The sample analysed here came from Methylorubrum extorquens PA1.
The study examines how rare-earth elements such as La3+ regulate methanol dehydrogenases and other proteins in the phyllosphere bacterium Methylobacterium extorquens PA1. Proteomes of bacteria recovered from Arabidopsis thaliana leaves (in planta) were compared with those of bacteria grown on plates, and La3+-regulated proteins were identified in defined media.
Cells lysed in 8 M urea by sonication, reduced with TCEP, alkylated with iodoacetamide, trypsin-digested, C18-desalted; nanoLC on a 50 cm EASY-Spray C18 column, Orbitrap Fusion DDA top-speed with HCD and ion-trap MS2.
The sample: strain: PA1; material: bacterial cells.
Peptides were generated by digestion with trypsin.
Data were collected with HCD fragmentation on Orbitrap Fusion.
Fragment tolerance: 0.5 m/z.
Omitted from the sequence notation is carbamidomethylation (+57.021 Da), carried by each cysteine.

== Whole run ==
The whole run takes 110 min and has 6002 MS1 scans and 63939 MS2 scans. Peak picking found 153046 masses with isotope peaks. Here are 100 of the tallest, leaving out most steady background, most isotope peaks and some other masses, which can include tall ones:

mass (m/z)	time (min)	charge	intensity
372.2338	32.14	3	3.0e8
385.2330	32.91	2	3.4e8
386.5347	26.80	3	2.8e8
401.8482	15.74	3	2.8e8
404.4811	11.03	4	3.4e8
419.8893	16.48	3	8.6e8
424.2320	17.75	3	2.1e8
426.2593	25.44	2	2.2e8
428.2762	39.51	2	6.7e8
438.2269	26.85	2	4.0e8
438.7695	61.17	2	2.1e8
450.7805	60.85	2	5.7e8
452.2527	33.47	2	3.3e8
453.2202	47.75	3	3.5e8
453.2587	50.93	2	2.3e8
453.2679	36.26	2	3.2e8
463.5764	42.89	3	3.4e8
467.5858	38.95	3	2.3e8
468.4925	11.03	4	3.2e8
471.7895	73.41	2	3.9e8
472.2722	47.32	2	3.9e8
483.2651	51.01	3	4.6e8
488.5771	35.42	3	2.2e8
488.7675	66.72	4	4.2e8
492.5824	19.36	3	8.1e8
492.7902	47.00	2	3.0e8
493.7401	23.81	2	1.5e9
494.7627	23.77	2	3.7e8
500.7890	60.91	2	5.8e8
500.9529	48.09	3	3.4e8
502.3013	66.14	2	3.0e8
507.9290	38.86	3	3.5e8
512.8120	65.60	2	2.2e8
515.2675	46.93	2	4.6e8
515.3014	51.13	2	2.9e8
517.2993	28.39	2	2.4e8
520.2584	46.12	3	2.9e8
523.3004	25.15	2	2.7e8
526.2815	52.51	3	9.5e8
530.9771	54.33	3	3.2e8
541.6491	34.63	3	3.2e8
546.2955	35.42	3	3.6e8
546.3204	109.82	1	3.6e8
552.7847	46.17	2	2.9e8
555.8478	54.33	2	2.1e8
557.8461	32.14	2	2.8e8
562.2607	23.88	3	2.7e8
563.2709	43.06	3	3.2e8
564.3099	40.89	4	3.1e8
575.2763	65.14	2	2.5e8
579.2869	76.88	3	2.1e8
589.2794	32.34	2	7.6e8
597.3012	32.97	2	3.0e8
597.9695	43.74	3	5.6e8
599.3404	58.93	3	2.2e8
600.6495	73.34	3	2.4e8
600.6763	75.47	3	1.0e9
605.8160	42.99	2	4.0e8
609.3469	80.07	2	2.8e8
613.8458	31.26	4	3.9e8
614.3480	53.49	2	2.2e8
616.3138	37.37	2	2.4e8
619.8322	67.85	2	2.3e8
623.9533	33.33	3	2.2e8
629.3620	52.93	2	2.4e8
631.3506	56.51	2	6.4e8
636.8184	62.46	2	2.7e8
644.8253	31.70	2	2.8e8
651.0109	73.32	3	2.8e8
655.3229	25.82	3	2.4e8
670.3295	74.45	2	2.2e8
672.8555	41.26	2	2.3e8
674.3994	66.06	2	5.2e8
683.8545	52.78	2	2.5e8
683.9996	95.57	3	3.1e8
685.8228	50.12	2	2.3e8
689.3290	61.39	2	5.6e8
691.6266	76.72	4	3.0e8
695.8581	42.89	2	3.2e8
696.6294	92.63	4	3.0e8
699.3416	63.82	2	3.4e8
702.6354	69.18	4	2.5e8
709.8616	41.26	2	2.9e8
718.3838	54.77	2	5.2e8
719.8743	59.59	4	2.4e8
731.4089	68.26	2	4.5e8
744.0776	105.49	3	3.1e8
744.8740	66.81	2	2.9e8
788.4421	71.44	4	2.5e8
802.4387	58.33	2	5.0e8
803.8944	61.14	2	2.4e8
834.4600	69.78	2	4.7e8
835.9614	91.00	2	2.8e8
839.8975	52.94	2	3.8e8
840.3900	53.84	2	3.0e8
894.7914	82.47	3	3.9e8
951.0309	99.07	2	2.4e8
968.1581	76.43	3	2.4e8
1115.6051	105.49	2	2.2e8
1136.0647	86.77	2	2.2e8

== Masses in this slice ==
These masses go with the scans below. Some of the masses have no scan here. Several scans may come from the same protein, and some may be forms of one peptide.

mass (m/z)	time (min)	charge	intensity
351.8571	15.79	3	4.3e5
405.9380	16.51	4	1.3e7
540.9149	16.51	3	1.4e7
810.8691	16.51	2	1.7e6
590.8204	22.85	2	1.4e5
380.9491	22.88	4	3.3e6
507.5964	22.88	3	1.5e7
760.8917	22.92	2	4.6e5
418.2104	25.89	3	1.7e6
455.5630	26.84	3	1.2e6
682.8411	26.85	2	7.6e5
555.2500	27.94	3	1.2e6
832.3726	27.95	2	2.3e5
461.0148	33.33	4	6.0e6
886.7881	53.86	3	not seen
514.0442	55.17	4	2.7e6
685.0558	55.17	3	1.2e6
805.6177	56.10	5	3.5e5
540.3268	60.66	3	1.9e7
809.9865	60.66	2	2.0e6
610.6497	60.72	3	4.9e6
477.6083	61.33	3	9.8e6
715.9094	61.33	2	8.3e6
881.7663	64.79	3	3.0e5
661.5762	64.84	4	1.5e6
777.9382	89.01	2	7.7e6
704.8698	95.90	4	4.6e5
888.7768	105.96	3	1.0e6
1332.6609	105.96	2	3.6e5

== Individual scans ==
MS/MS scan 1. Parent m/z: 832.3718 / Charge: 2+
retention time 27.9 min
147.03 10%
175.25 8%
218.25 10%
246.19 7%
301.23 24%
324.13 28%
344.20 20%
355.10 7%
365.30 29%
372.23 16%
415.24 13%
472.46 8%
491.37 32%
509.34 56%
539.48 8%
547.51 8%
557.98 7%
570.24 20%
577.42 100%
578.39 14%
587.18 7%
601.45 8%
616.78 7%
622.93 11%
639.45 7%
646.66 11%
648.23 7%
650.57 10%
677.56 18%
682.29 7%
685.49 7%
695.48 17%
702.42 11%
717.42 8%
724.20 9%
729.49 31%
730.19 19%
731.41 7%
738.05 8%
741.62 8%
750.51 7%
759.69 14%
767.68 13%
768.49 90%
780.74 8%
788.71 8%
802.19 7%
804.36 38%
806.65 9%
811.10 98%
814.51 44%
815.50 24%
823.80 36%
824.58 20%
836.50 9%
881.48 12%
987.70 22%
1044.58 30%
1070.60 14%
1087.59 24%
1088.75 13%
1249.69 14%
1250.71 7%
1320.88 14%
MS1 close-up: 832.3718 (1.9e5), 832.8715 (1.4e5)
Match: [Carbamyl]-YHAGEEKNDPDFAK
Confidence in the match: 0.85
Other possibilities: n/a
Peaks accounted for:
147.03 10% ?
175.25 8% ?
218.25 10% y2+
246.19 7% ?
301.23 24% ?
324.13 28% ?
344.20 20% b2+
355.10 7% ?
365.30 29% y3+
372.23 16% ?
415.24 13% b3+
472.46 8% ?
491.37 32% ?
509.34 56% ?
539.48 8% ?
547.51 8% ?
557.98 7% ?
570.24 20% ?
577.42 100% y5+
578.39 14% y5+ M+1
587.18 7% ?
601.45 8% b5+
616.78 7% ?
622.93 11% ?
639.45 7% ?
646.66 11% ?
648.23 7% ?
650.57 10% b11++
677.56 18% ?
682.29 7% ?
685.49 7% ?
695.48 17% ?
702.42 11% a6+
717.42 8% ?
724.20 9% ?
729.49 31% y13++
730.19 19% ?
731.41 7% ?
738.05 8% ?
741.62 8% ?
750.51 7% ?
759.69 14% ?
767.68 13% ?
768.49 90% ?
780.74 8% ?
788.71 8% ?
802.19 7% ?
804.36 38% ?
806.65 9% ?
811.10 98% ?
814.51 44% ?
815.50 24% ?
823.80 36% precursor-H2O++
824.58 20% ?
836.50 9% ?
881.48 12% ?
987.70 22% ?
1044.58 30% ?
1070.60 14% b9-NH3+
1087.59 24% b9+
1088.75 13% b9+ M+1
1249.69 14% y11+
1250.71 7% y11+ M+1
1320.88 14% ?

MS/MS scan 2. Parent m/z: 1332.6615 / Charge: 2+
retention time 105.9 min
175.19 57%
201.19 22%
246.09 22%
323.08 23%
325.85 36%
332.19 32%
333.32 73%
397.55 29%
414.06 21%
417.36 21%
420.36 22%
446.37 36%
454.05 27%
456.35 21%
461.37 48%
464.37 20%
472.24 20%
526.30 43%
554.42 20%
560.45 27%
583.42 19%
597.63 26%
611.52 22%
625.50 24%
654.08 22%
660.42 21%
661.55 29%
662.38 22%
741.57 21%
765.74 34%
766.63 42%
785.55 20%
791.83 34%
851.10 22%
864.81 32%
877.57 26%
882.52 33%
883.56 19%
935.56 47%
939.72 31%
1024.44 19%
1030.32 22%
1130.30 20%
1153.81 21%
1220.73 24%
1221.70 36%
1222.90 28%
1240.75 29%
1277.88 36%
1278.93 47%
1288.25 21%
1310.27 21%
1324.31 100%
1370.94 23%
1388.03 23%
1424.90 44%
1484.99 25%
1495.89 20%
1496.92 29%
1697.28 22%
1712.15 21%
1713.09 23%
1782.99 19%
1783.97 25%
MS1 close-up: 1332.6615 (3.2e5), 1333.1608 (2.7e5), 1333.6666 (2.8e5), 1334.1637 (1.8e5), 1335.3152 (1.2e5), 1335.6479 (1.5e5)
Match: APLDEVGTVASQ[Deamidated]AFGPVFSETVQSAR
Confidence in the match: 0.95
Other possibilities: n/a
Peaks accounted for:
175.19 57% y1+
201.19 22% ?
246.09 22% y2+
323.08 23% ?
325.85 36% ?
332.19 32% ?
333.32 73% y3+
397.55 29% b4+
414.06 21% ?
417.36 21% ?
420.36 22% ?
446.37 36% ?
454.05 27% ?
456.35 21% ?
461.37 48% y4+
464.37 20% ?
472.24 20% ?
526.30 43% b5+
554.42 20% ?
560.45 27% y5+
583.42 19% ?
597.63 26% ?
611.52 22% ?
625.50 24% b6+
654.08 22% ?
660.42 21% ?
661.55 29% y6+
662.38 22% ?
741.57 21% ?
765.74 34% ?
766.63 42% ?
785.55 20% ?
791.83 34% ?
851.10 22% ?
864.81 32% ?
877.57 26% y8+
882.52 33% b9+
883.56 19% b9+ M+1
935.56 47% b10-H2O+
939.72 31% ?
1024.44 19% y9+
1030.32 22% ?
1130.30 20% ?
1153.81 21% ?
1220.73 24% y11+
1221.70 36% ?
1222.90 28% ?
1240.75 29% b13+
1277.88 36% y12+
1278.93 47% ?
1288.25 21% ?
1310.27 21% ?
1324.31 100% ?
1370.94 23% ?
1388.03 23% b14+
1424.90 44% y13+
1484.99 25% ?
1495.89 20% y14+
1496.92 29% ?
1697.28 22% ?
1712.15 21% y16+
1713.09 23% y16+ M+1
1782.99 19% y17+
1783.97 25% y17+ M+1

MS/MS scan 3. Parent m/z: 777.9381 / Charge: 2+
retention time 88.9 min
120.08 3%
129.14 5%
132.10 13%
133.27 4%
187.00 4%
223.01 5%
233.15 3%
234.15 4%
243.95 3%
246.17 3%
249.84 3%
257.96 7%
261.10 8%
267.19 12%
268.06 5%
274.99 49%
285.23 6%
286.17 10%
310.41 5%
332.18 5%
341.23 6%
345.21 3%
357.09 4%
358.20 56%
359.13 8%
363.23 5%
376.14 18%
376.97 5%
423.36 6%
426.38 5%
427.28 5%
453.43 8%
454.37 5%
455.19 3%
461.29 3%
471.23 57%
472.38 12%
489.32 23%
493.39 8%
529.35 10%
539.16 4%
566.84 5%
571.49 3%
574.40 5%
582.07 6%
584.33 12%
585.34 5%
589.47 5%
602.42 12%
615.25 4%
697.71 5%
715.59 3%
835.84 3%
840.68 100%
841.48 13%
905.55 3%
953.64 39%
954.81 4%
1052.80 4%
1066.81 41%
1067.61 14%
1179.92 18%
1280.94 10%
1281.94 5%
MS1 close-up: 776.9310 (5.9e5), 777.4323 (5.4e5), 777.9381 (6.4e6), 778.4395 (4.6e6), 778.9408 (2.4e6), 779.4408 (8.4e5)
Match: NCTIILPVDALVAR
Confidence in the match: 0.99
Other possibilities: n/a
Peaks accounted for:
120.08 3% ?
129.14 5% ?
132.10 13% ?
133.27 4% ?
187.00 4% ?
223.01 5% ?
233.15 3% ?
234.15 4% ?
243.95 3% ?
246.17 3% y2+
249.84 3% ?
257.96 7% ?
261.10 8% ?
267.19 12% ?
268.06 5% ?
274.99 49% b2+
285.23 6% ?
286.17 10% ?
310.41 5% ?
332.18 5% ?
341.23 6% ?
345.21 3% y3+
357.09 4% ?
358.20 56% b3-H2O+
359.13 8% ?
363.23 5% ?
376.14 18% b3+
376.97 5% b3+ M+1
423.36 6% ?
426.38 5% ?
427.28 5% ?
453.43 8% ?
454.37 5% ?
455.19 3% ?
461.29 3% a4+
471.23 57% b4-H2O+
472.38 12% ?
489.32 23% b4+
493.39 8% ?
529.35 10% y5+
539.16 4% ?
566.84 5% ?
571.49 3% ?
574.40 5% a5+
582.07 6% ?
584.33 12% b5-H2O+
585.34 5% ?
589.47 5% ?
602.42 12% b5+
615.25 4% ?
697.71 5% ?
715.59 3% b6+
835.84 3% ?
840.68 100% y8+
841.48 13% y8+ M+1
905.55 3% ?
953.64 39% y9+
954.81 4% y9+ M+1
1052.80 4% ?
1066.81 41% y10+
1067.61 14% ?
1179.92 18% y11+
1280.94 10% y12+
1281.94 5% y12+ M+1

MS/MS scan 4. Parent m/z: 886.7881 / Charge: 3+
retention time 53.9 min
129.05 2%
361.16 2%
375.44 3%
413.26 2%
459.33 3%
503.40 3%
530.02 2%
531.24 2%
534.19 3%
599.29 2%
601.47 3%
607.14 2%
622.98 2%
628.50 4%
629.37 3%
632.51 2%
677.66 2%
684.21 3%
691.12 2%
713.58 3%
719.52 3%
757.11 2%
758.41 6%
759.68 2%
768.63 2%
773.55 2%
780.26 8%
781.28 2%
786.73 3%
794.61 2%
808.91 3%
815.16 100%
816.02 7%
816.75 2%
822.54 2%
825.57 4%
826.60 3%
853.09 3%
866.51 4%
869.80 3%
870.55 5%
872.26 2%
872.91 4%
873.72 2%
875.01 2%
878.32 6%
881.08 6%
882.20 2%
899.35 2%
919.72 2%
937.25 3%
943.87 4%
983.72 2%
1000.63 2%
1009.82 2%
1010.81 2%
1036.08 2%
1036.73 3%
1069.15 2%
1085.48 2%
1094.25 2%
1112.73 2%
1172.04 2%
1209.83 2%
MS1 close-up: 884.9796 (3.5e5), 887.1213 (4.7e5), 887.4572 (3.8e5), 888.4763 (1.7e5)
Match: TDTRDAIPTETRYEPQAPLSVAAR
Confidence in the match: 0.90
Other possibilities: n/a
Peaks accounted for:
129.05 2% ?
361.16 2% ?
375.44 3% ?
413.26 2% ?
459.33 3% ?
503.40 3% y5+
530.02 2% ?
531.24 2% ?
534.19 3% ?
599.29 2% ?
601.47 3% b11++
607.14 2% ?
622.98 2% ?
628.50 4% ?
629.37 3% ?
632.51 2% ?
677.66 2% ?
684.21 3% ?
691.12 2% ?
713.58 3% y7+
719.52 3% ?
757.11 2% ?
758.41 6% ?
759.68 2% ?
768.63 2% ?
773.55 2% b7+
780.26 8% y14++
781.28 2% ?
786.73 3% ?
794.61 2% ?
808.91 3% ?
815.16 100% y22+++
816.02 7% ?
816.75 2% ?
822.54 2% ?
825.57 4% b14++
826.60 3% ?
853.09 3% ?
866.51 4% ?
869.80 3% ?
870.55 5% b8+
872.26 2% ?
872.91 4% ?
873.72 2% ?
875.01 2% ?
878.32 6% ?
881.08 6% ?
882.20 2% ?
899.35 2% ?
919.72 2% ?
937.25 3% ?
943.87 4% ?
983.72 2% ?
1000.63 2% ?
1009.82 2% ?
1010.81 2% ?
1036.08 2% ?
1036.73 3% ?
1069.15 2% ?
1085.48 2% ?
1094.25 2% ?
1112.73 2% ?
1172.04 2% ?
1209.83 2% ?

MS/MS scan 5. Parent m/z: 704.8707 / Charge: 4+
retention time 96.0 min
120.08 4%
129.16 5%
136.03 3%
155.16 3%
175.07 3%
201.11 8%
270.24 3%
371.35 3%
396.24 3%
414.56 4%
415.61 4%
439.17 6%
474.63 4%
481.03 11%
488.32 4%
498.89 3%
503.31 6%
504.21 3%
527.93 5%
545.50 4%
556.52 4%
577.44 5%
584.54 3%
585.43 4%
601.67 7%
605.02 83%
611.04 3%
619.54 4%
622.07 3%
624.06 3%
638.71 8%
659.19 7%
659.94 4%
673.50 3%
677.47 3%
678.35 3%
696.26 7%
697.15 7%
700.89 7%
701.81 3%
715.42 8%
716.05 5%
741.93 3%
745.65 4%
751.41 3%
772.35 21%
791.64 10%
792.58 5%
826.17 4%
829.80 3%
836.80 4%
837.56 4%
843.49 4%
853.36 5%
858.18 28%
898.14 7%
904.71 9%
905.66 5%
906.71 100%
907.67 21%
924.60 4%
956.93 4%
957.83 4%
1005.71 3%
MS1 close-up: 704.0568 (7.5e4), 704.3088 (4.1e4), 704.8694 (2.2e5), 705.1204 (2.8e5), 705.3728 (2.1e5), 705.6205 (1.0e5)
Match: KLATYVDLTPGDLLDLEEWAANGRR
Confidence in the match: 0.99
Other possibilities: n/a
Peaks accounted for:
120.08 4% ?
129.16 5% ?
136.03 3% ?
155.16 3% ?
175.07 3% ?
201.11 8% ?
270.24 3% ?
371.35 3% ?
396.24 3% ?
414.56 4% b4+
415.61 4% ?
439.17 6% ?
474.63 4% ?
481.03 11% ?
488.32 4% ?
498.89 3% ?
503.31 6% ?
504.21 3% ?
527.93 5% ?
545.50 4% ?
556.52 4% ?
577.44 5% b5+
584.54 3% ?
585.43 4% ?
601.67 7% ?
605.02 83% y16+++
611.04 3% ?
619.54 4% ?
622.07 3% ?
624.06 3% ?
638.71 8% ?
659.19 7% ?
659.94 4% ?
673.50 3% ?
677.47 3% ?
678.35 3% ?
696.26 7% ?
697.15 7% ?
700.89 7% ?
701.81 3% ?
715.42 8% y12++
716.05 5% ?
741.93 3% ?
745.65 4% ?
751.41 3% ?
772.35 21% y13++
791.64 10% b7+
792.58 5% b7+ M+1
826.17 4% ?
829.80 3% ?
836.80 4% ?
837.56 4% ?
843.49 4% ?
853.36 5% ?
858.18 28% y15++
898.14 7% ?
904.71 9% b8+
905.66 5% b8+ M+1
906.71 100% y16++
907.67 21% ?
924.60 4% ?
956.93 4% ?
957.83 4% ?
1005.71 3% b9+

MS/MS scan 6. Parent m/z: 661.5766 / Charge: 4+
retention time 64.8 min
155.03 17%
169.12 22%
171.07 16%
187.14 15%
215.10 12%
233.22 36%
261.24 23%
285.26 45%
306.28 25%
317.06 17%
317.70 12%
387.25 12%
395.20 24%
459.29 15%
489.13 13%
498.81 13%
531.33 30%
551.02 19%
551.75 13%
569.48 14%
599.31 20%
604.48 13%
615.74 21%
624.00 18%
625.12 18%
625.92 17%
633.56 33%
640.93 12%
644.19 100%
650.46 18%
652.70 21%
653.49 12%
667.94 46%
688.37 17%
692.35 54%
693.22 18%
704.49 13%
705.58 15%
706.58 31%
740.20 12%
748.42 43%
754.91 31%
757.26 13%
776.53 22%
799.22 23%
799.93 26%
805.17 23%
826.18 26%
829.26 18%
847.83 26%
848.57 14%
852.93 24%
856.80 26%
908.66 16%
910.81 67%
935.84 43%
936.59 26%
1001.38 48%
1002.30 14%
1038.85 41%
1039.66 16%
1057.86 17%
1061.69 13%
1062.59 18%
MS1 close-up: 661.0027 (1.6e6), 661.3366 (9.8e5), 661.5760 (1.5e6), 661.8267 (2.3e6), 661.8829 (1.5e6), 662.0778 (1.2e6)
Match: APTLFIMGANDHNAPGKGFAPTEMR
Confidence in the match: 0.90
Other possibilities: n/a
Peaks accounted for:
155.03 17% ?
169.12 22% b2+
171.07 16% ?
187.14 15% ?
215.10 12% ?
233.22 36% ?
261.24 23% ?
285.26 45% ?
306.28 25% y2+
317.06 17% ?
317.70 12% ?
387.25 12% ?
395.20 24% ?
459.29 15% ?
489.13 13% ?
498.81 13% ?
531.33 30% ?
551.02 19% ?
551.75 13% ?
569.48 14% ?
599.31 20% ?
604.48 13% ?
615.74 21% ?
624.00 18% ?
625.12 18% ?
625.92 17% ?
633.56 33% y5+
640.93 12% ?
644.19 100% ?
650.46 18% ?
652.70 21% ?
653.49 12% ?
667.94 46% y19+++
688.37 17% y13++
692.35 54% ?
693.22 18% ?
704.49 13% y6+
705.58 15% y20+++
706.58 31% ?
740.20 12% ?
748.42 43% ?
754.91 31% ?
757.26 13% ?
776.53 22% ?
799.22 23% ?
799.93 26% ?
805.17 23% ?
826.18 26% ?
829.26 18% ?
847.83 26% ?
848.57 14% ?
852.93 24% ?
856.80 26% ?
908.66 16% ?
910.81 67% ?
935.84 43% y18++
936.59 26% ?
1001.38 48% y19++
1002.30 14% ?
1038.85 41% ?
1039.66 16% ?
1057.86 17% y20++
1061.69 13% ?
1062.59 18% ?

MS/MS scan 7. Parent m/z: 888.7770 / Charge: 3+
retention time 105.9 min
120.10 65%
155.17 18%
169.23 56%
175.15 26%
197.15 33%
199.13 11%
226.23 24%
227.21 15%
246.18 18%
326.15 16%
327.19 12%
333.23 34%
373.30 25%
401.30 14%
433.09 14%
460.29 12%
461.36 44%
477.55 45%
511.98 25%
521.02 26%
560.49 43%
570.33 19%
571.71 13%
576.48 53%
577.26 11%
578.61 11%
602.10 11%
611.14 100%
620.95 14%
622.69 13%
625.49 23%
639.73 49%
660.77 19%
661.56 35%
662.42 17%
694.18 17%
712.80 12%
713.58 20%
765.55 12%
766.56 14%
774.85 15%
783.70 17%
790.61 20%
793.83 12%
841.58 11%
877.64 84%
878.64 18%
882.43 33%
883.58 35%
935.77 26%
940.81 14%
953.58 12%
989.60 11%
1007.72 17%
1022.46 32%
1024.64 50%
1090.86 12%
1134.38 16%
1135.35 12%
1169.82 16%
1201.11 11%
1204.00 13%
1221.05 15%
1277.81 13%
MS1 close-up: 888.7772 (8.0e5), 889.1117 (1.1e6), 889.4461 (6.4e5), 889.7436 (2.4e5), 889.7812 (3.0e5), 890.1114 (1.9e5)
The same neutral mass as scan 2, in a different charge state and at about the same time. Recurring here: scan 2's y2+, y3+, y4+, y5+, y6+, y8+, y9+ and y12+.
Match: APLDEVGTVASQ[Deamidated]AFGPVFSETVQSAR
Confidence in the match: 0.95
Other possibilities: n/a
Peaks accounted for:
120.10 65% F immonium
155.17 18% ?
169.23 56% b2+
175.15 26% y1+
197.15 33% ?
199.13 11% ?
226.23 24% ?
227.21 15% ?
246.18 18% y2+
326.15 16% ?
327.19 12% ?
333.23 34% y3+
373.30 25% ?
401.30 14% ?
433.09 14% ?
460.29 12% ?
461.36 44% y4+
477.55 45% b10++
511.98 25% ?
521.02 26% ?
560.49 43% y5+
570.33 19% ?
571.71 13% ?
576.48 53% ?
577.26 11% ?
578.61 11% ?
602.10 11% ?
611.14 100% y11++
620.95 14% b13++
622.69 13% ?
625.49 23% b6+
639.73 49% y12++
660.77 19% ?
661.56 35% y6+
662.42 17% y6+ M+1
694.18 17% ?
712.80 12% ?
713.58 20% ?
765.55 12% b8-H2O+
766.56 14% ?
774.85 15% ?
783.70 17% b8+
790.61 20% y7+
793.83 12% ?
841.58 11% ?
877.64 84% y8+
878.64 18% y8+ M+1
882.43 33% b9+
883.58 35% ?
935.77 26% ?
940.81 14% ?
953.58 12% b10+
989.60 11% ?
1007.72 17% ?
1022.46 32% ?
1024.64 50% y9+
1090.86 12% ?
1134.38 16% ?
1135.35 12% ?
1169.82 16% b12+
1201.11 11% ?
1204.00 13% ?
1221.05 15% ?
1277.81 13% y12+

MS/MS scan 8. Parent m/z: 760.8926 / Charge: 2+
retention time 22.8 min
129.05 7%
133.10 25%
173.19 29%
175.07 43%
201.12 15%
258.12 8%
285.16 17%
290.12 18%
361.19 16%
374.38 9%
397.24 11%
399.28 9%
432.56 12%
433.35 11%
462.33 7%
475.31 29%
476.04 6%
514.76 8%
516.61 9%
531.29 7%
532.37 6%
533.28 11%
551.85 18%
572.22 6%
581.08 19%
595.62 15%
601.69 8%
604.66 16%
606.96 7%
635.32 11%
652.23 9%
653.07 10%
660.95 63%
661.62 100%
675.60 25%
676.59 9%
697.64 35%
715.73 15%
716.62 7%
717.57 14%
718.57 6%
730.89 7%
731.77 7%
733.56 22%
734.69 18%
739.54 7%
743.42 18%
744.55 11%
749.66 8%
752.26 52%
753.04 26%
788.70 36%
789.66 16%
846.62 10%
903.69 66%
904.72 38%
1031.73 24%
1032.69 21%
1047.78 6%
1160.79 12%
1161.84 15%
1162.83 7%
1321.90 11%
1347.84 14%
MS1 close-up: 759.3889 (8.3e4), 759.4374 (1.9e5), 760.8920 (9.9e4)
Match: SLCEKDLAETAKR
Confidence in the match: 0.99
Other possibilities: n/a
Peaks accounted for:
129.05 7% ?
133.10 25% ?
173.19 29% a2+
175.07 43% y1+
201.12 15% b2+
258.12 8% ?
285.16 17% ?
290.12 18% ?
361.19 16% b3+
374.38 9% y3+
397.24 11% ?
399.28 9% ?
432.56 12% ?
433.35 11% ?
462.33 7% a4+
475.31 29% y4+
476.04 6% ?
514.76 8% ?
516.61 9% y9++
531.29 7% ?
532.37 6% ?
533.28 11% ?
551.85 18% ?
572.22 6% y10-H2O++
581.08 19% y10++
595.62 15% ?
601.69 8% ?
604.66 16% y5+
606.96 7% ?
635.32 11% ?
652.23 9% ?
653.07 10% ?
660.95 63% y11++
661.62 100% ?
675.60 25% y6+
676.59 9% y6+ M+1
697.64 35% ?
715.73 15% ?
716.62 7% ?
717.57 14% y12++
718.57 6% ?
730.89 7% ?
731.77 7% ?
733.56 22% b6+
734.69 18% ?
739.54 7% ?
743.42 18% ?
744.55 11% ?
749.66 8% ?
752.26 52% precursor-H2O++
753.04 26% ?
788.70 36% y7+
789.66 16% y7+ M+1
846.62 10% b7+
903.69 66% y8+
904.72 38% y8+ M+1
1031.73 24% y9+
1032.69 21% ?
1047.78 6% ?
1160.79 12% y10+
1161.84 15% ?
1162.83 7% ?
1321.90 11% ?
1347.84 14% ?

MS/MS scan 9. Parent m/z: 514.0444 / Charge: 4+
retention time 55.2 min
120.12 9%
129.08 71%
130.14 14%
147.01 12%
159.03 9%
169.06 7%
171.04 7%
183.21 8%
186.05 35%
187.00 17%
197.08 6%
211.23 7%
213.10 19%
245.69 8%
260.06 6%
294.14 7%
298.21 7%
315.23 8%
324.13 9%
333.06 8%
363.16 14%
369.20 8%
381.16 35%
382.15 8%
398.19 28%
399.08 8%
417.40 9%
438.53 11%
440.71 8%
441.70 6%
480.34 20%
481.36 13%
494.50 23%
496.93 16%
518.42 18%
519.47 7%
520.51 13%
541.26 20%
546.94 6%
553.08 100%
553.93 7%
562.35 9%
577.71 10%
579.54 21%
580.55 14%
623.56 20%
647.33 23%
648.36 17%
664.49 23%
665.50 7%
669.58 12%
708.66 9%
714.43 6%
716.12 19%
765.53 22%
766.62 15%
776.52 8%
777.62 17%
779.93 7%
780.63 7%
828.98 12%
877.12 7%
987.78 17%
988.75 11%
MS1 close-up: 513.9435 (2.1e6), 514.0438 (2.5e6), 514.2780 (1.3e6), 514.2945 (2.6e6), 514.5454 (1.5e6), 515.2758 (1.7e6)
Match: GKPDPKDSLKPILSTLSEK
Confidence in the match: 0.99
Other possibilities: n/a
Peaks accounted for:
120.12 9% ?
129.08 71% y1-H2O+
130.14 14% ?
147.01 12% y1+
159.03 9% ?
169.06 7% ?
171.04 7% ?
183.21 8% ?
186.05 35% b2+
187.00 17% ?
197.08 6% ?
211.23 7% ?
213.10 19% ?
245.69 8% ?
260.06 6% ?
294.14 7% ?
298.21 7% ?
315.23 8% ?
324.13 9% ?
333.06 8% y6++
363.16 14% y3+
369.20 8% ?
381.16 35% b4-NH3+
382.15 8% b4-NH3+ M+1
398.19 28% b4+
399.08 8% b4+ M+1
417.40 9% ?
438.53 11% ?
440.71 8% ?
441.70 6% ?
480.34 20% ?
481.36 13% ?
494.50 23% y9++
496.93 16% ?
518.42 18% ?
519.47 7% ?
520.51 13% ?
541.26 20% ?
546.94 6% ?
553.08 100% y15+++
553.93 7% ?
562.35 9% ?
577.71 10% ?
579.54 21% ?
580.55 14% ?
623.56 20% b6+
647.33 23% ?
648.36 17% ?
664.49 23% y6+
665.50 7% y6+ M+1
669.58 12% ?
708.66 9% ?
714.43 6% ?
716.12 19% y13++
765.53 22% ?
766.62 15% ?
776.52 8% ?
777.62 17% y7+
779.93 7% y14++
780.63 7% ?
828.98 12% ?
877.12 7% y16-H2O++
987.78 17% y9+
988.75 11% y9+ M+1

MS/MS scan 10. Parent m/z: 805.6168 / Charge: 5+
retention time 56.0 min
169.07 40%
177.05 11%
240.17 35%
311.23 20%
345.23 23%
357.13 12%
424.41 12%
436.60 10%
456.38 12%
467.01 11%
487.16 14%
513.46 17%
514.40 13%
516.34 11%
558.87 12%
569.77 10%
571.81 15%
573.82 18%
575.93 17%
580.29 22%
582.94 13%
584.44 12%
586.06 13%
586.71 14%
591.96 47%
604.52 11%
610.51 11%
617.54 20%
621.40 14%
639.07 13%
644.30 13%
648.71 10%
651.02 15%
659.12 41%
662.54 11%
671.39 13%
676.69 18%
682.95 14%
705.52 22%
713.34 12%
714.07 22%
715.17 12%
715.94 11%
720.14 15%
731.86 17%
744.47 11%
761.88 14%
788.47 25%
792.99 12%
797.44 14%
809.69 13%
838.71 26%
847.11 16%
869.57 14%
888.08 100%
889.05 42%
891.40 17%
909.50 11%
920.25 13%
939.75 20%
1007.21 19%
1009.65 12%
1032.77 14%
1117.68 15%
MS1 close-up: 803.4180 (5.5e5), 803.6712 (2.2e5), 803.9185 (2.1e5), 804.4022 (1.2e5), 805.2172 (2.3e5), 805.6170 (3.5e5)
Match: no peptide assigned

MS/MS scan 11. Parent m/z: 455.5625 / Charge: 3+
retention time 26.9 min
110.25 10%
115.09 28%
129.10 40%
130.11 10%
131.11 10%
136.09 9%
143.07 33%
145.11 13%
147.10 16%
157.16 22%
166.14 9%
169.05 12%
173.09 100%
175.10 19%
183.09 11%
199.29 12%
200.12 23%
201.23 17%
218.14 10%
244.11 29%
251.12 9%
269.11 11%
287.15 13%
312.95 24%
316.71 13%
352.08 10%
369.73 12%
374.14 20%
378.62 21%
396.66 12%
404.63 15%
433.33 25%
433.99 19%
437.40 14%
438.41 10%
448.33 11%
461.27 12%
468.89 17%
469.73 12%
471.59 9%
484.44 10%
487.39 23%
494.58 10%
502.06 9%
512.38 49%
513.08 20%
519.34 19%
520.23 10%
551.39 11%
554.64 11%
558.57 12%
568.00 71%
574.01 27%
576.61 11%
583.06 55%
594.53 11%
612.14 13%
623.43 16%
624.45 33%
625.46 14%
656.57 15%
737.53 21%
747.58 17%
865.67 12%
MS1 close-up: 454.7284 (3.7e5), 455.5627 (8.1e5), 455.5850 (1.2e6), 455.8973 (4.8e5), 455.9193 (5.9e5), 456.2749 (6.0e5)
Compared with scan 8, this peptide measures about 156.10 Da lighter. Shifted by that mass, divided by the ion's charge: that scan's y3+ to 218.14 (y2+ here), y5+ to 448.33 (y4+ here), y6+ to 519.34 (y5+ here), y8+ to 747.58 (y7+ here), y11++ to 583.06 (y10++ here).
Match: SLCEKDLAETAK
Confidence in the match: 0.99
Other possibilities: n/a
Peaks accounted for:
110.25 10% ?
115.09 28% ?
129.10 40% y1-H2O+
130.11 10% ?
131.11 10% ?
136.09 9% ?
143.07 33% ?
145.11 13% ?
147.10 16% y1+
157.16 22% ?
166.14 9% ?
169.05 12% ?
173.09 100% a2+
175.10 19% ?
183.09 11% ?
199.29 12% ?
200.12 23% ?
201.23 17% ?
218.14 10% y2+
244.11 29% ?
251.12 9% ?
269.11 11% ?
287.15 13% ?
312.95 24% ?
316.71 13% y6++
352.08 10% ?
369.73 12% ?
374.14 20% ?
378.62 21% ?
396.66 12% ?
404.63 15% ?
433.33 25% ?
433.99 19% ?
437.40 14% ?
438.41 10% ?
448.33 11% y4+
461.27 12% ?
468.89 17% ?
469.73 12% ?
471.59 9% ?
484.44 10% ?
487.39 23% ?
494.58 10% ?
502.06 9% ?
512.38 49% ?
513.08 20% ?
519.34 19% y5+
520.23 10% ?
551.39 11% ?
554.64 11% ?
558.57 12% ?
568.00 71% ?
574.01 27% ?
576.61 11% ?
583.06 55% y10++
594.53 11% ?
612.14 13% ?
623.43 16% ?
624.45 33% ?
625.46 14% ?
656.57 15% ?
737.53 21% ?
747.58 17% y7+
865.67 12% ?

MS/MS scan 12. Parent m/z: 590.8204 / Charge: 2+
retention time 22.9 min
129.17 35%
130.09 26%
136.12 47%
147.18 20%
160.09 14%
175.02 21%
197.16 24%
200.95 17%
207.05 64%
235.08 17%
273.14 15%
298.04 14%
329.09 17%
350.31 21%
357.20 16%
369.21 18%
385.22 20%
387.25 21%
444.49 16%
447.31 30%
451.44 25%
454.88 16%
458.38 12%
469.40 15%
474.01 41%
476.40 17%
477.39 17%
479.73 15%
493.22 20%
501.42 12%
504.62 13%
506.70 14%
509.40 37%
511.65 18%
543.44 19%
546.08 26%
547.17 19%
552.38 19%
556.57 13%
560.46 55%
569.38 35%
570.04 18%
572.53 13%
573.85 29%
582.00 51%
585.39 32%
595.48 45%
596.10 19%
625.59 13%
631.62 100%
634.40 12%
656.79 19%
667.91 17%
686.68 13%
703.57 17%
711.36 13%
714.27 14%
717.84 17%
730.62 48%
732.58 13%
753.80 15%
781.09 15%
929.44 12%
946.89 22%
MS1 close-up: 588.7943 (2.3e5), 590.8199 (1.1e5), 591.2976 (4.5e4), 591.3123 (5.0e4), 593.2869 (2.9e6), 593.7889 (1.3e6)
Match: YADTVAISGKR
Confidence in the match: 0.99
Other possibilities: n/a
Peaks accounted for:
129.17 35% ?
130.09 26% ?
136.12 47% ?
147.18 20% ?
160.09 14% ?
175.02 21% ?
197.16 24% ?
200.95 17% ?
207.05 64% a2+
235.08 17% b2+
273.14 15% ?
298.04 14% ?
329.09 17% ?
350.31 21% b3+
357.20 16% ?
369.21 18% ?
385.22 20% ?
387.25 21% ?
444.49 16% ?
447.31 30% y4+
451.44 25% b4+
454.88 16% ?
458.38 12% ?
469.40 15% ?
474.01 41% y9++
476.40 17% ?
477.39 17% ?
479.73 15% ?
493.22 20% ?
501.42 12% ?
504.62 13% ?
506.70 14% ?
509.40 37% y10++
511.65 18% ?
543.44 19% y5-NH3+
546.08 26% ?
547.17 19% ?
552.38 19% ?
556.57 13% ?
560.46 55% y5+
569.38 35% ?
570.04 18% ?
572.53 13% ?
573.85 29% ?
582.00 51% precursor-H2O++
585.39 32% ?
595.48 45% ?
596.10 19% ?
625.59 13% ?
631.62 100% y6+
634.40 12% ?
656.79 19% ?
667.91 17% ?
686.68 13% ?
703.57 17% ?
711.36 13% ?
714.27 14% ?
717.84 17% ?
730.62 48% y7+
732.58 13% ?
753.80 15% ?
781.09 15% ?
929.44 12% ?
946.89 22% ?

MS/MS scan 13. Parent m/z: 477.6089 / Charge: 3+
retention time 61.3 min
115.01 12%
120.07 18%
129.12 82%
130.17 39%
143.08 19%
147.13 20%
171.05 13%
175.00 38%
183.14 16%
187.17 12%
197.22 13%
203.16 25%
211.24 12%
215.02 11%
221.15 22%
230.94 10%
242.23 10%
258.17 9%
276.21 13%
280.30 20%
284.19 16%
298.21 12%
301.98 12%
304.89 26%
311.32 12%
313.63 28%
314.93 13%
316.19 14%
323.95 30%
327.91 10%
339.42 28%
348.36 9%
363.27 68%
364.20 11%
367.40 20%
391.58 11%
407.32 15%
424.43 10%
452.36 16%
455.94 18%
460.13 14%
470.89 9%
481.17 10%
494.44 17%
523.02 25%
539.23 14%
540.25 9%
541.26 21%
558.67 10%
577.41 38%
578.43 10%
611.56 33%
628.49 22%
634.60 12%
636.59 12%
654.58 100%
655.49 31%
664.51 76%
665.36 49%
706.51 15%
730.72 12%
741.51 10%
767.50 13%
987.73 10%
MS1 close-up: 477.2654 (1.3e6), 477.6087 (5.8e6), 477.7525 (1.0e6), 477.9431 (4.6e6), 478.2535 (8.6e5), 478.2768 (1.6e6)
Relative to scan 9, the neutral mass is about 622.34 Da lighter. The peaks in common include scan 9's y1+, y3+, y6+, y9+ and y9++.
Match: DSLKPILSTLSEK
Confidence in the match: 0.99
Other possibilities: n/a
Peaks accounted for:
115.01 12% ?
120.07 18% ?
129.12 82% y1-H2O+
130.17 39% ?
143.08 19% ?
147.13 20% y1+
171.05 13% ?
175.00 38% a2+
183.14 16% ?
187.17 12% ?
197.22 13% ?
203.16 25% b2+
211.24 12% ?
215.02 11% ?
221.15 22% ?
230.94 10% ?
242.23 10% ?
258.17 9% ?
276.21 13% y2+
280.30 20% ?
284.19 16% ?
298.21 12% b3-H2O+
301.98 12% ?
304.89 26% ?
311.32 12% ?
313.63 28% ?
314.93 13% ?
316.19 14% b3+
323.95 30% y6-H2O++
327.91 10% b6++
339.42 28% ?
348.36 9% ?
363.27 68% y3+
364.20 11% y3+ M+1
367.40 20% ?
391.58 11% ?
407.32 15% ?
424.43 10% ?
452.36 16% ?
455.94 18% ?
460.13 14% ?
470.89 9% ?
481.17 10% ?
494.44 17% y9++
523.02 25% ?
539.23 14% ?
540.25 9% ?
541.26 21% b5+
558.67 10% y10++
577.41 38% y5+
578.43 10% ?
611.56 33% ?
628.49 22% ?
634.60 12% ?
636.59 12% ?
654.58 100% b6+
655.49 31% b6+ M+1
664.51 76% y6+
665.36 49% ?
706.51 15% ?
730.72 12% ?
741.51 10% ?
767.50 13% b7+
987.73 10% y9+

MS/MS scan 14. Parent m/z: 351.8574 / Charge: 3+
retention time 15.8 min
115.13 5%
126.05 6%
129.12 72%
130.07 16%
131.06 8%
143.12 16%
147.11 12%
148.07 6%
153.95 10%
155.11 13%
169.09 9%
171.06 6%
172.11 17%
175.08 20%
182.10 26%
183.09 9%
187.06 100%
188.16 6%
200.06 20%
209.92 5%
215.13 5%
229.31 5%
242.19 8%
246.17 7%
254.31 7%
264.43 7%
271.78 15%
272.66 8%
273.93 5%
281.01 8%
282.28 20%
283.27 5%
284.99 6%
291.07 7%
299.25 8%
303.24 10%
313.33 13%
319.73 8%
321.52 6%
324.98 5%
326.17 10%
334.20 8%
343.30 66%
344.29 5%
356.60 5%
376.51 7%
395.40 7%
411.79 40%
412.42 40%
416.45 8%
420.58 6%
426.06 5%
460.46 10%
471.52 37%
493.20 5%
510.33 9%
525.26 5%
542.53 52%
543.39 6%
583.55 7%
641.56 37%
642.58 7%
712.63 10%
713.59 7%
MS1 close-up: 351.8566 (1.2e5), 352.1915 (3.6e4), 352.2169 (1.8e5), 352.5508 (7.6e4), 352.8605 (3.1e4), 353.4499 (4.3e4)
Match: no confident match

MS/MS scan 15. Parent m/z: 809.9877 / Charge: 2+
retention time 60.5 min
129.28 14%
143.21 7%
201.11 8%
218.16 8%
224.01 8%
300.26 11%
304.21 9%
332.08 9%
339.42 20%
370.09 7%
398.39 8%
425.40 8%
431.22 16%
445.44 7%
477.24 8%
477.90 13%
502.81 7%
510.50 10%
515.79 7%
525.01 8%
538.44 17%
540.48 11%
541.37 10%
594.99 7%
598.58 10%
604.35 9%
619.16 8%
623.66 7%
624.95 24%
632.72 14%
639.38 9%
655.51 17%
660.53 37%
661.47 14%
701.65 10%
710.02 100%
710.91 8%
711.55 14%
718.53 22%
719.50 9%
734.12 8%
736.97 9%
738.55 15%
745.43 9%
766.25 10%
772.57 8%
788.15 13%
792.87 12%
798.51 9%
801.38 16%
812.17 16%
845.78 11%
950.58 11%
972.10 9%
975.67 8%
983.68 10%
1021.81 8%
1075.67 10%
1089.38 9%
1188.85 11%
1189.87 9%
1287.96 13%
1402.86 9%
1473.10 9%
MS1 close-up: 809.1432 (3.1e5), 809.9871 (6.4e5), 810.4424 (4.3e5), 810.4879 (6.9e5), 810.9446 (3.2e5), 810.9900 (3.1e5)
Match: GLEAPARPVIAIVGGAK
Confidence in the match: 0.98
Other possibilities: n/a
Peaks accounted for:
129.28 14% y1-H2O+
143.21 7% a2+
201.11 8% ?
218.16 8% y2+
224.01 8% ?
300.26 11% b3+
304.21 9% ?
332.08 9% y4+
339.42 20% ?
370.09 7% ?
398.39 8% ?
425.40 8% ?
431.22 16% y5+
445.44 7% ?
477.24 8% ?
477.90 13% ?
502.81 7% b10++
510.50 10% ?
515.79 7% ?
525.01 8% ?
538.44 17% b11++
540.48 11% ?
541.37 10% ?
594.99 7% b12++
598.58 10% ?
604.35 9% ?
619.16 8% ?
623.66 7% ?
624.95 24% y13++
632.72 14% ?
639.38 9% ?
655.51 17% ?
660.53 37% y14++
661.47 14% ?
701.65 10% b15++
710.02 100% ?
710.91 8% ?
711.55 14% y8-NH3+
718.53 22% ?
719.50 9% ?
734.12 8% ?
736.97 9% ?
738.55 15% ?
745.43 9% ?
766.25 10% ?
772.57 8% ?
788.15 13% ?
792.87 12% ?
798.51 9% ?
801.38 16% precursor-H2O++
812.17 16% ?
845.78 11% ?
950.58 11% ?
972.10 9% ?
975.67 8% ?
983.68 10% ?
1021.81 8% ?
1075.67 10% b11+
1089.38 9% ?
1188.85 11% b12+
1189.87 9% b12+ M+1
1287.96 13% b13+
1402.86 9% ?
1473.10 9% b16+

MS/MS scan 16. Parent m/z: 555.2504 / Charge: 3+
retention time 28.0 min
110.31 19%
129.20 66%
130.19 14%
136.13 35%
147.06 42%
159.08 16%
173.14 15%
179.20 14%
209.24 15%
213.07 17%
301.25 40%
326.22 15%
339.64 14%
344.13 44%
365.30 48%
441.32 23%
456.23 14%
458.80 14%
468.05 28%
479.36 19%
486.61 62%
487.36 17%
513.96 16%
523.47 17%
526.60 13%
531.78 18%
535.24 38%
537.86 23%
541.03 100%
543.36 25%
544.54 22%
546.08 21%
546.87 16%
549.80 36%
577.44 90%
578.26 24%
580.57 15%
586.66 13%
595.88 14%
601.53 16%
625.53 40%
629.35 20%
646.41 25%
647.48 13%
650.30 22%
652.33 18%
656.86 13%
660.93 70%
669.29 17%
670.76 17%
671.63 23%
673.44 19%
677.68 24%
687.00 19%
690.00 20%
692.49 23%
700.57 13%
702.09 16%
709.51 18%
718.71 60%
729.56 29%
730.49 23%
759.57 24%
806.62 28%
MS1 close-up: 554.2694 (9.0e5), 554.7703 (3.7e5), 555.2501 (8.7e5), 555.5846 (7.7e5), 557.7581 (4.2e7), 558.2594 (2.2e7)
Same neutral mass as scan 1, in a different charge state and at about the same time. The peaks in common include scan 1's b2+, b11++, y3+, y5+ and y13++.
Match: [Carbamyl]-YHAGEEKNDPDFAK
Confidence in the match: 0.85
Other possibilities: n/a
Peaks accounted for:
110.31 19% ?
129.20 66% y1-H2O+
130.19 14% ?
136.13 35% Y immonium
147.06 42% y1+
159.08 16% ?
173.14 15% ?
179.20 14% a1+
209.24 15% ?
213.07 17% ?
301.25 40% b5++
326.22 15% b2-H2O+
339.64 14% ?
344.13 44% b2+
365.30 48% y3+
441.32 23% ?
456.23 14% ?
458.80 14% ?
468.05 28% y8++
479.36 19% ?
486.61 62% b8++ or y13+++
487.36 17% ?
513.96 16% ?
523.47 17% ?
526.60 13% ?
531.78 18% ?
535.24 38% ?
537.86 23% ?
541.03 100% ?
543.36 25% ?
544.54 22% ?
546.08 21% ?
546.87 16% ?
549.80 36% ?
577.44 90% y5+
578.26 24% y5+ M+1
580.57 15% ?
586.66 13% ?
595.88 14% ?
601.53 16% ?
625.53 40% y11++
629.35 20% ?
646.41 25% ?
647.48 13% ?
650.30 22% b11++
652.33 18% ?
656.86 13% ?
660.93 70% y12++
669.29 17% ?
670.76 17% ?
671.63 23% ?
673.44 19% ?
677.68 24% ?
687.00 19% ?
690.00 20% ?
692.49 23% y6+
700.57 13% ?
702.09 16% ?
709.51 18% ?
718.71 60% ?
729.56 29% y13++
730.49 23% ?
759.57 24% b13++
806.62 28% y7+

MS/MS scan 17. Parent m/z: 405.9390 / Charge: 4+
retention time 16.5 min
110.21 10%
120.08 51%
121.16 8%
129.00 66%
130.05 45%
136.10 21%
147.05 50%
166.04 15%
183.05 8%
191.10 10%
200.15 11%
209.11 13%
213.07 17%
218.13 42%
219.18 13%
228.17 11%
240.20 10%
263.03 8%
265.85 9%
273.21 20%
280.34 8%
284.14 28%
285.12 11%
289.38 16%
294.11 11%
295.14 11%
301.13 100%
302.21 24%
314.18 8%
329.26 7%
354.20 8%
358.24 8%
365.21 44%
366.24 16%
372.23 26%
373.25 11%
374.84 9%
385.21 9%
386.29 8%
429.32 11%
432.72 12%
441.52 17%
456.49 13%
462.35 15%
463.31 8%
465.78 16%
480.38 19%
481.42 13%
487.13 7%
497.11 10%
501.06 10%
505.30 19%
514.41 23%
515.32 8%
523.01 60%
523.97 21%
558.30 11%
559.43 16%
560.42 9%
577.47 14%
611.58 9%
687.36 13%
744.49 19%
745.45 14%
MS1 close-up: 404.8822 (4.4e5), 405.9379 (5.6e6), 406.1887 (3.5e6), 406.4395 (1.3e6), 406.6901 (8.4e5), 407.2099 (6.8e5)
Against scan 1, the neutral mass is about 43.00 Da lighter. The peaks in common include scan 1's y2+ and y3+. Moved by the same mass: that scan's b2+ to 301.13, b3+ to 372.23, b5+ to 558.30.
Match: YHAGEEKNDPDFAK
Confidence in the match: 0.99
Other possibilities: n/a
Peaks accounted for:
110.21 10% ?
120.08 51% F immonium
121.16 8% ?
129.00 66% y1-H2O+
130.05 45% ?
136.10 21% Y immonium
147.05 50% y1+
166.04 15% ?
183.05 8% y3++
191.10 10% ?
200.15 11% y2-H2O+
209.11 13% ?
213.07 17% ?
218.13 42% y2+
219.18 13% ?
228.17 11% ?
240.20 10% ?
263.03 8% ?
265.85 9% ?
273.21 20% ?
280.34 8% ?
284.14 28% ?
285.12 11% ?
289.38 16% ?
294.11 11% ?
295.14 11% ?
301.13 100% b2+
302.21 24% ?
314.18 8% ?
329.26 7% ?
354.20 8% b3-H2O+
358.24 8% ?
365.21 44% y3+
366.24 16% ?
372.23 26% b3+
373.25 11% ?
374.84 9% ?
385.21 9% ?
386.29 8% ?
429.32 11% ?
432.72 12% ?
441.52 17% ?
456.49 13% ?
462.35 15% ?
463.31 8% ?
465.78 16% ?
480.38 19% y4+
481.42 13% ?
487.13 7% ?
497.11 10% ?
501.06 10% ?
505.30 19% ?
514.41 23% ?
515.32 8% ?
523.01 60% b9++
523.97 21% ?
558.30 11% b5+
559.43 16% ?
560.42 9% ?
577.47 14% ?
611.58 9% ?
687.36 13% b6+
744.49 19% ?
745.45 14% ?

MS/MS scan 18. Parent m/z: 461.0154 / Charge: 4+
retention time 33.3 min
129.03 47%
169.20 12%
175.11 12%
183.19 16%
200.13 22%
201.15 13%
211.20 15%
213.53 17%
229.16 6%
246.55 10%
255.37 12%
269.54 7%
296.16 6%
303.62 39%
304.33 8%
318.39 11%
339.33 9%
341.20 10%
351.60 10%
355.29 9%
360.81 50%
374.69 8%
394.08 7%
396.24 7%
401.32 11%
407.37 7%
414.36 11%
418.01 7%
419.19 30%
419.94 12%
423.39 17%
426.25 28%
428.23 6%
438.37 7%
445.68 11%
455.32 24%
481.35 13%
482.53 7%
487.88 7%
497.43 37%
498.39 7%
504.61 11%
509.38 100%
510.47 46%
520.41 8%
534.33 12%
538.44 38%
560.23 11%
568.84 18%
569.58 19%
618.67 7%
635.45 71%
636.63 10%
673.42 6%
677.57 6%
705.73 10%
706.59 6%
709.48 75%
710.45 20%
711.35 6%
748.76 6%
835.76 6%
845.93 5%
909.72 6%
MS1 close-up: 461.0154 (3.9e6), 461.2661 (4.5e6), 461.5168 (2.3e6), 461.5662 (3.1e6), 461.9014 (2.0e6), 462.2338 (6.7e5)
Match: LARPAPVEVAKPDAPGPR
Confidence in the match: 0.99
Other possibilities: n/a
Peaks accounted for:
129.03 47% ?
169.20 12% ?
175.11 12% y1+
183.19 16% ?
200.13 22% ?
201.15 13% ?
211.20 15% ?
213.53 17% ?
229.16 6% ?
246.55 10% ?
255.37 12% b5++
269.54 7% ?
296.16 6% ?
303.62 39% y9+++ or b6++
304.33 8% ?
318.39 11% ?
339.33 9% ?
341.20 10% b3+
351.60 10% ?
355.29 9% y7++
360.81 50% ?
374.69 8% ?
394.08 7% ?
396.24 7% ?
401.32 11% ?
407.37 7% ?
414.36 11% ?
418.01 7% b8++
419.19 30% ?
419.94 12% ?
423.39 17% ?
426.25 28% y4+
428.23 6% ?
438.37 7% b4+
445.68 11% ?
455.32 24% ?
481.35 13% a5+
482.53 7% ?
487.88 7% ?
497.43 37% y5+
498.39 7% y5+ M+1
504.61 11% y10++
509.38 100% b5+
510.47 46% b5+ M+1
520.41 8% ?
534.33 12% ?
538.44 38% ?
560.23 11% ?
568.84 18% y11++
569.58 19% ?
618.67 7% y12++
635.45 71% ?
636.63 10% ?
673.42 6% ?
677.57 6% ?
705.73 10% ?
706.59 6% ?
709.48 75% y7+
710.45 20% y7+ M+1
711.35 6% ?
748.76 6% ?
835.76 6% ?
845.93 5% ?
909.72 6% ?

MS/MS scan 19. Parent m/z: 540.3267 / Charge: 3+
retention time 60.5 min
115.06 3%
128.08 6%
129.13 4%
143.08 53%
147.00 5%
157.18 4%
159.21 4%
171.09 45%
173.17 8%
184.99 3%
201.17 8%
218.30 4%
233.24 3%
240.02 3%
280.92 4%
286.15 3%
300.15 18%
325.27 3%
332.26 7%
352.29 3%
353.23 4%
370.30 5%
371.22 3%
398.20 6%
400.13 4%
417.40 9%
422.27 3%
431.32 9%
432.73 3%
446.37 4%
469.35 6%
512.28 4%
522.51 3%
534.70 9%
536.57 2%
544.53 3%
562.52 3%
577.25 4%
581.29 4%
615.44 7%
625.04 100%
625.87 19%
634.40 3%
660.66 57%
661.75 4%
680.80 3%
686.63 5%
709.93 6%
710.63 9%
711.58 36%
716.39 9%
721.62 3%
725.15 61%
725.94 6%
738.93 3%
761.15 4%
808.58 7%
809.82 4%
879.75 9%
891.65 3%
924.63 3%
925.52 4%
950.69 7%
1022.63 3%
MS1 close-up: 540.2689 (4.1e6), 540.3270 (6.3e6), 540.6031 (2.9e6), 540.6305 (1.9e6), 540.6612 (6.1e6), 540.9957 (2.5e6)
Same neutral mass as scan 15, in a different charge state and at about the same time. Recurring here: that scan's b3+, y2+, y4+, y5+, y13++ and y14++.
Match: GLEAPARPVIAIVGGAK
Confidence in the match: 0.99
Other possibilities: n/a
Peaks accounted for:
115.06 3% ?
128.08 6% ?
129.13 4% ?
143.08 53% a2+
147.00 5% ?
157.18 4% ?
159.21 4% ?
171.09 45% b2+
173.17 8% ?
184.99 3% ?
201.17 8% y2-NH3+
218.30 4% y2+
233.24 3% ?
240.02 3% ?
280.92 4% ?
286.15 3% ?
300.15 18% b3+
325.27 3% ?
332.26 7% y4+
352.29 3% ?
353.23 4% b4-H2O+
370.30 5% ?
371.22 3% ?
398.20 6% ?
400.13 4% ?
417.40 9% y13+++
422.27 3% ?
431.32 9% y5+
432.73 3% ?
446.37 4% b9++
469.35 6% ?
512.28 4% ?
522.51 3% ?
534.70 9% precursor-H2O+++
536.57 2% ?
544.53 3% y6+
562.52 3% ?
577.25 4% ?
581.29 4% ?
615.44 7% y7+
625.04 100% y13++
625.87 19% ?
634.40 3% ?
660.66 57% y14++
661.75 4% ?
680.80 3% ?
686.63 5% ?
709.93 6% ?
710.63 9% ?
711.58 36% ?
716.39 9% y15-NH3++ or y15-H2O++
721.62 3% ?
725.15 61% y15++
725.94 6% ?
738.93 3% ?
761.15 4% ?
808.58 7% ?
809.82 4% ?
879.75 9% ?
891.65 3% b9+
924.63 3% y10+
925.52 4% ?
950.69 7% ?
1022.63 3% ?

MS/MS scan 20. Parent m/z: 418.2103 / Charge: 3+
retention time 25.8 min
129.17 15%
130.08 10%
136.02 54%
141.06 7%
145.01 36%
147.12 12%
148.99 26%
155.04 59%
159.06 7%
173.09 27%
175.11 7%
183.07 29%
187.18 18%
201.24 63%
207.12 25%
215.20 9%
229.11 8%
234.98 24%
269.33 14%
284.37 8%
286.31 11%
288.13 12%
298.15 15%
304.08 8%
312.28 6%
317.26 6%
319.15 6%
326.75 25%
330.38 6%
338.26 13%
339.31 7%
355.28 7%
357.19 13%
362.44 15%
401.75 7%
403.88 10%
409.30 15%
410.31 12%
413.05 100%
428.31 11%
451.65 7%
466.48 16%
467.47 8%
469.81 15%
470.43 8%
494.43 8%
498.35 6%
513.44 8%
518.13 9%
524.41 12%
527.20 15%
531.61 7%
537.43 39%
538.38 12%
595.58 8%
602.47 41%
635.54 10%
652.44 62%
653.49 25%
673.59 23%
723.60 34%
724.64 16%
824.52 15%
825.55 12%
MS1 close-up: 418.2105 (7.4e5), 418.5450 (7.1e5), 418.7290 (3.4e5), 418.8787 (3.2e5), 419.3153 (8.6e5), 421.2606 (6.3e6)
Match: EADLTADAYRK
Confidence in the match: 0.99
Other possibilities: n/a
Peaks accounted for:
129.17 15% y1-H2O+
130.08 10% ?
136.02 54% Y immonium
141.06 7% ?
145.01 36% ?
147.12 12% y1+
148.99 26% ?
155.04 59% ?
159.06 7% ?
173.09 27% ?
175.11 7% ?
183.07 29% ?
187.18 18% ?
201.24 63% b2+
207.12 25% ?
215.20 9% ?
229.11 8% ?
234.98 24% ?
269.33 14% y4++
284.37 8% ?
286.31 11% y2-NH3+
288.13 12% ?
298.15 15% ?
304.08 8% ?
312.28 6% ?
317.26 6% ?
319.15 6% ?
326.75 25% y5++
330.38 6% ?
338.26 13% ?
339.31 7% ?
355.28 7% ?
357.19 13% ?
362.44 15% y6++
401.75 7% ?
403.88 10% ?
409.30 15% ?
410.31 12% ?
413.05 100% y7++
428.31 11% ?
451.65 7% ?
466.48 16% y3+
467.47 8% ?
469.81 15% ?
470.43 8% ?
494.43 8% ?
498.35 6% ?
513.44 8% ?
518.13 9% ?
524.41 12% ?
527.20 15% y9++
531.61 7% ?
537.43 39% y4+
538.38 12% y4+ M+1
595.58 8% ?
602.47 41% ?
635.54 10% ?
652.44 62% y5+
653.49 25% y5+ M+1
673.59 23% ?
723.60 34% y6+
724.64 16% y6+ M+1
824.52 15% y7+
825.55 12% ?

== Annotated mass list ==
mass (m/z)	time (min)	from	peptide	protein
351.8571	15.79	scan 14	not assigned	-
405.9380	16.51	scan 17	YHAGEEKNDPDFAK	pgk
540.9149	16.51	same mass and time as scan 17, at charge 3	YHAGEEKNDPDFAK	pgk
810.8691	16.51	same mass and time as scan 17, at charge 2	YHAGEEKNDPDFAK	pgk
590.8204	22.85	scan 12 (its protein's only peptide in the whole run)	YADTVAISGKR	histidine kinase (A0A1S1P2N4) (rests on one peptide)
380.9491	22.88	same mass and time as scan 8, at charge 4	SLCEKDLAETAKR	pgk
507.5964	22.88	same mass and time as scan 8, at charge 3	SLCEKDLAETAKR	pgk
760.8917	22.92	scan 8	SLCEKDLAETAKR	pgk
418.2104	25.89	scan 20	EADLTADAYRK	Putative alpha/beta hydrolase (A0A2N9APC6)
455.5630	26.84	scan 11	SLCEKDLAETAK	pgk
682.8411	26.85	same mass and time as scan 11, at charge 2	SLCEKDLAETAK	pgk
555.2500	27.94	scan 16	[Carbamyl]-YHAGEEKNDPDFAK	pgk
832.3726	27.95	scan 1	[Carbamyl]-YHAGEEKNDPDFAK	pgk
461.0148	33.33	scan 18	LARPAPVEVAKPDAPGPR	DUF983 domain-containing protein (B7KPX3)
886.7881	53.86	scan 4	TDTRDAIPTETRYEPQAPLSVAAR	DUF983 domain-containing protein (B7KPX3)
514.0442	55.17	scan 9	GKPDPKDSLKPILSTLSEK	pgk
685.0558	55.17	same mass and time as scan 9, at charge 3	GKPDPKDSLKPILSTLSEK	pgk
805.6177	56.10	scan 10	not assigned	-
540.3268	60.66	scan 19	GLEAPARPVIAIVGGAK	pgk
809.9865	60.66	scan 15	GLEAPARPVIAIVGGAK	pgk
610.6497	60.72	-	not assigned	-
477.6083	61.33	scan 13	DSLKPILSTLSEK	pgk
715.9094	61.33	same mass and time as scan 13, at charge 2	DSLKPILSTLSEK	pgk
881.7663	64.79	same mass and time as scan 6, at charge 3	APTLFIMGANDHNAPGKGFAPTEMR	Putative alpha/beta hydrolase (A0A2N9APC6)
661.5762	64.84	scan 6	APTLFIMGANDHNAPGKGFAPTEMR	Putative alpha/beta hydrolase (A0A2N9APC6)
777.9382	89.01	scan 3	NCTIILPVDALVAR	pgk
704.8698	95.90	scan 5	KLATYVDLTPGDLLDLEEWAANGRR	Crp/Fnr family transcriptional regulator (A0AAX3WHC1)
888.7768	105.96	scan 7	APLDEVGTVASQ[Deamidated]AFGPVFSETVQSAR	Crp/Fnr family transcriptional regulator (A0AAX3WHC1)
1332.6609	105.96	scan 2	APLDEVGTVASQ[Deamidated]AFGPVFSETVQSAR	Crp/Fnr family transcriptional regulator (A0AAX3WHC1)

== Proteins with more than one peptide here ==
- Scans 1, 3, 8, 9, 11, 13, 15, 16, 17 and 19: 7 peptides of Phosphoglycerate kinase (pgk, A9W5A7, Methylorubrum extorquens). These scans cover residues 67-85, 121-134, 183-199, 238-250 and 259-272 of its 400 residues.
- Scans 2, 5 and 7: 2 peptides of Crp/Fnr family transcriptional regulator (KEC54_27880, A0AAX3WHC1, Methylorubrum extorquens). These scans cover residues 12-37 and 49-73 of its 290 residues.
- Scans 4 and 18: 2 peptides of DUF983 domain-containing protein (Mchl_4592, B7KPX3, Methylorubrum extorquens). These scans cover residues 2-25 and 130-147 of its 147 residues.
- Scans 6 and 20: 2 peptides of Putative alpha/beta hydrolase (TK0001_2612, A0A2N9APC6, Methylorubrum extorquens). These scans cover residues 195-205 and 264-288 of its 339 residues.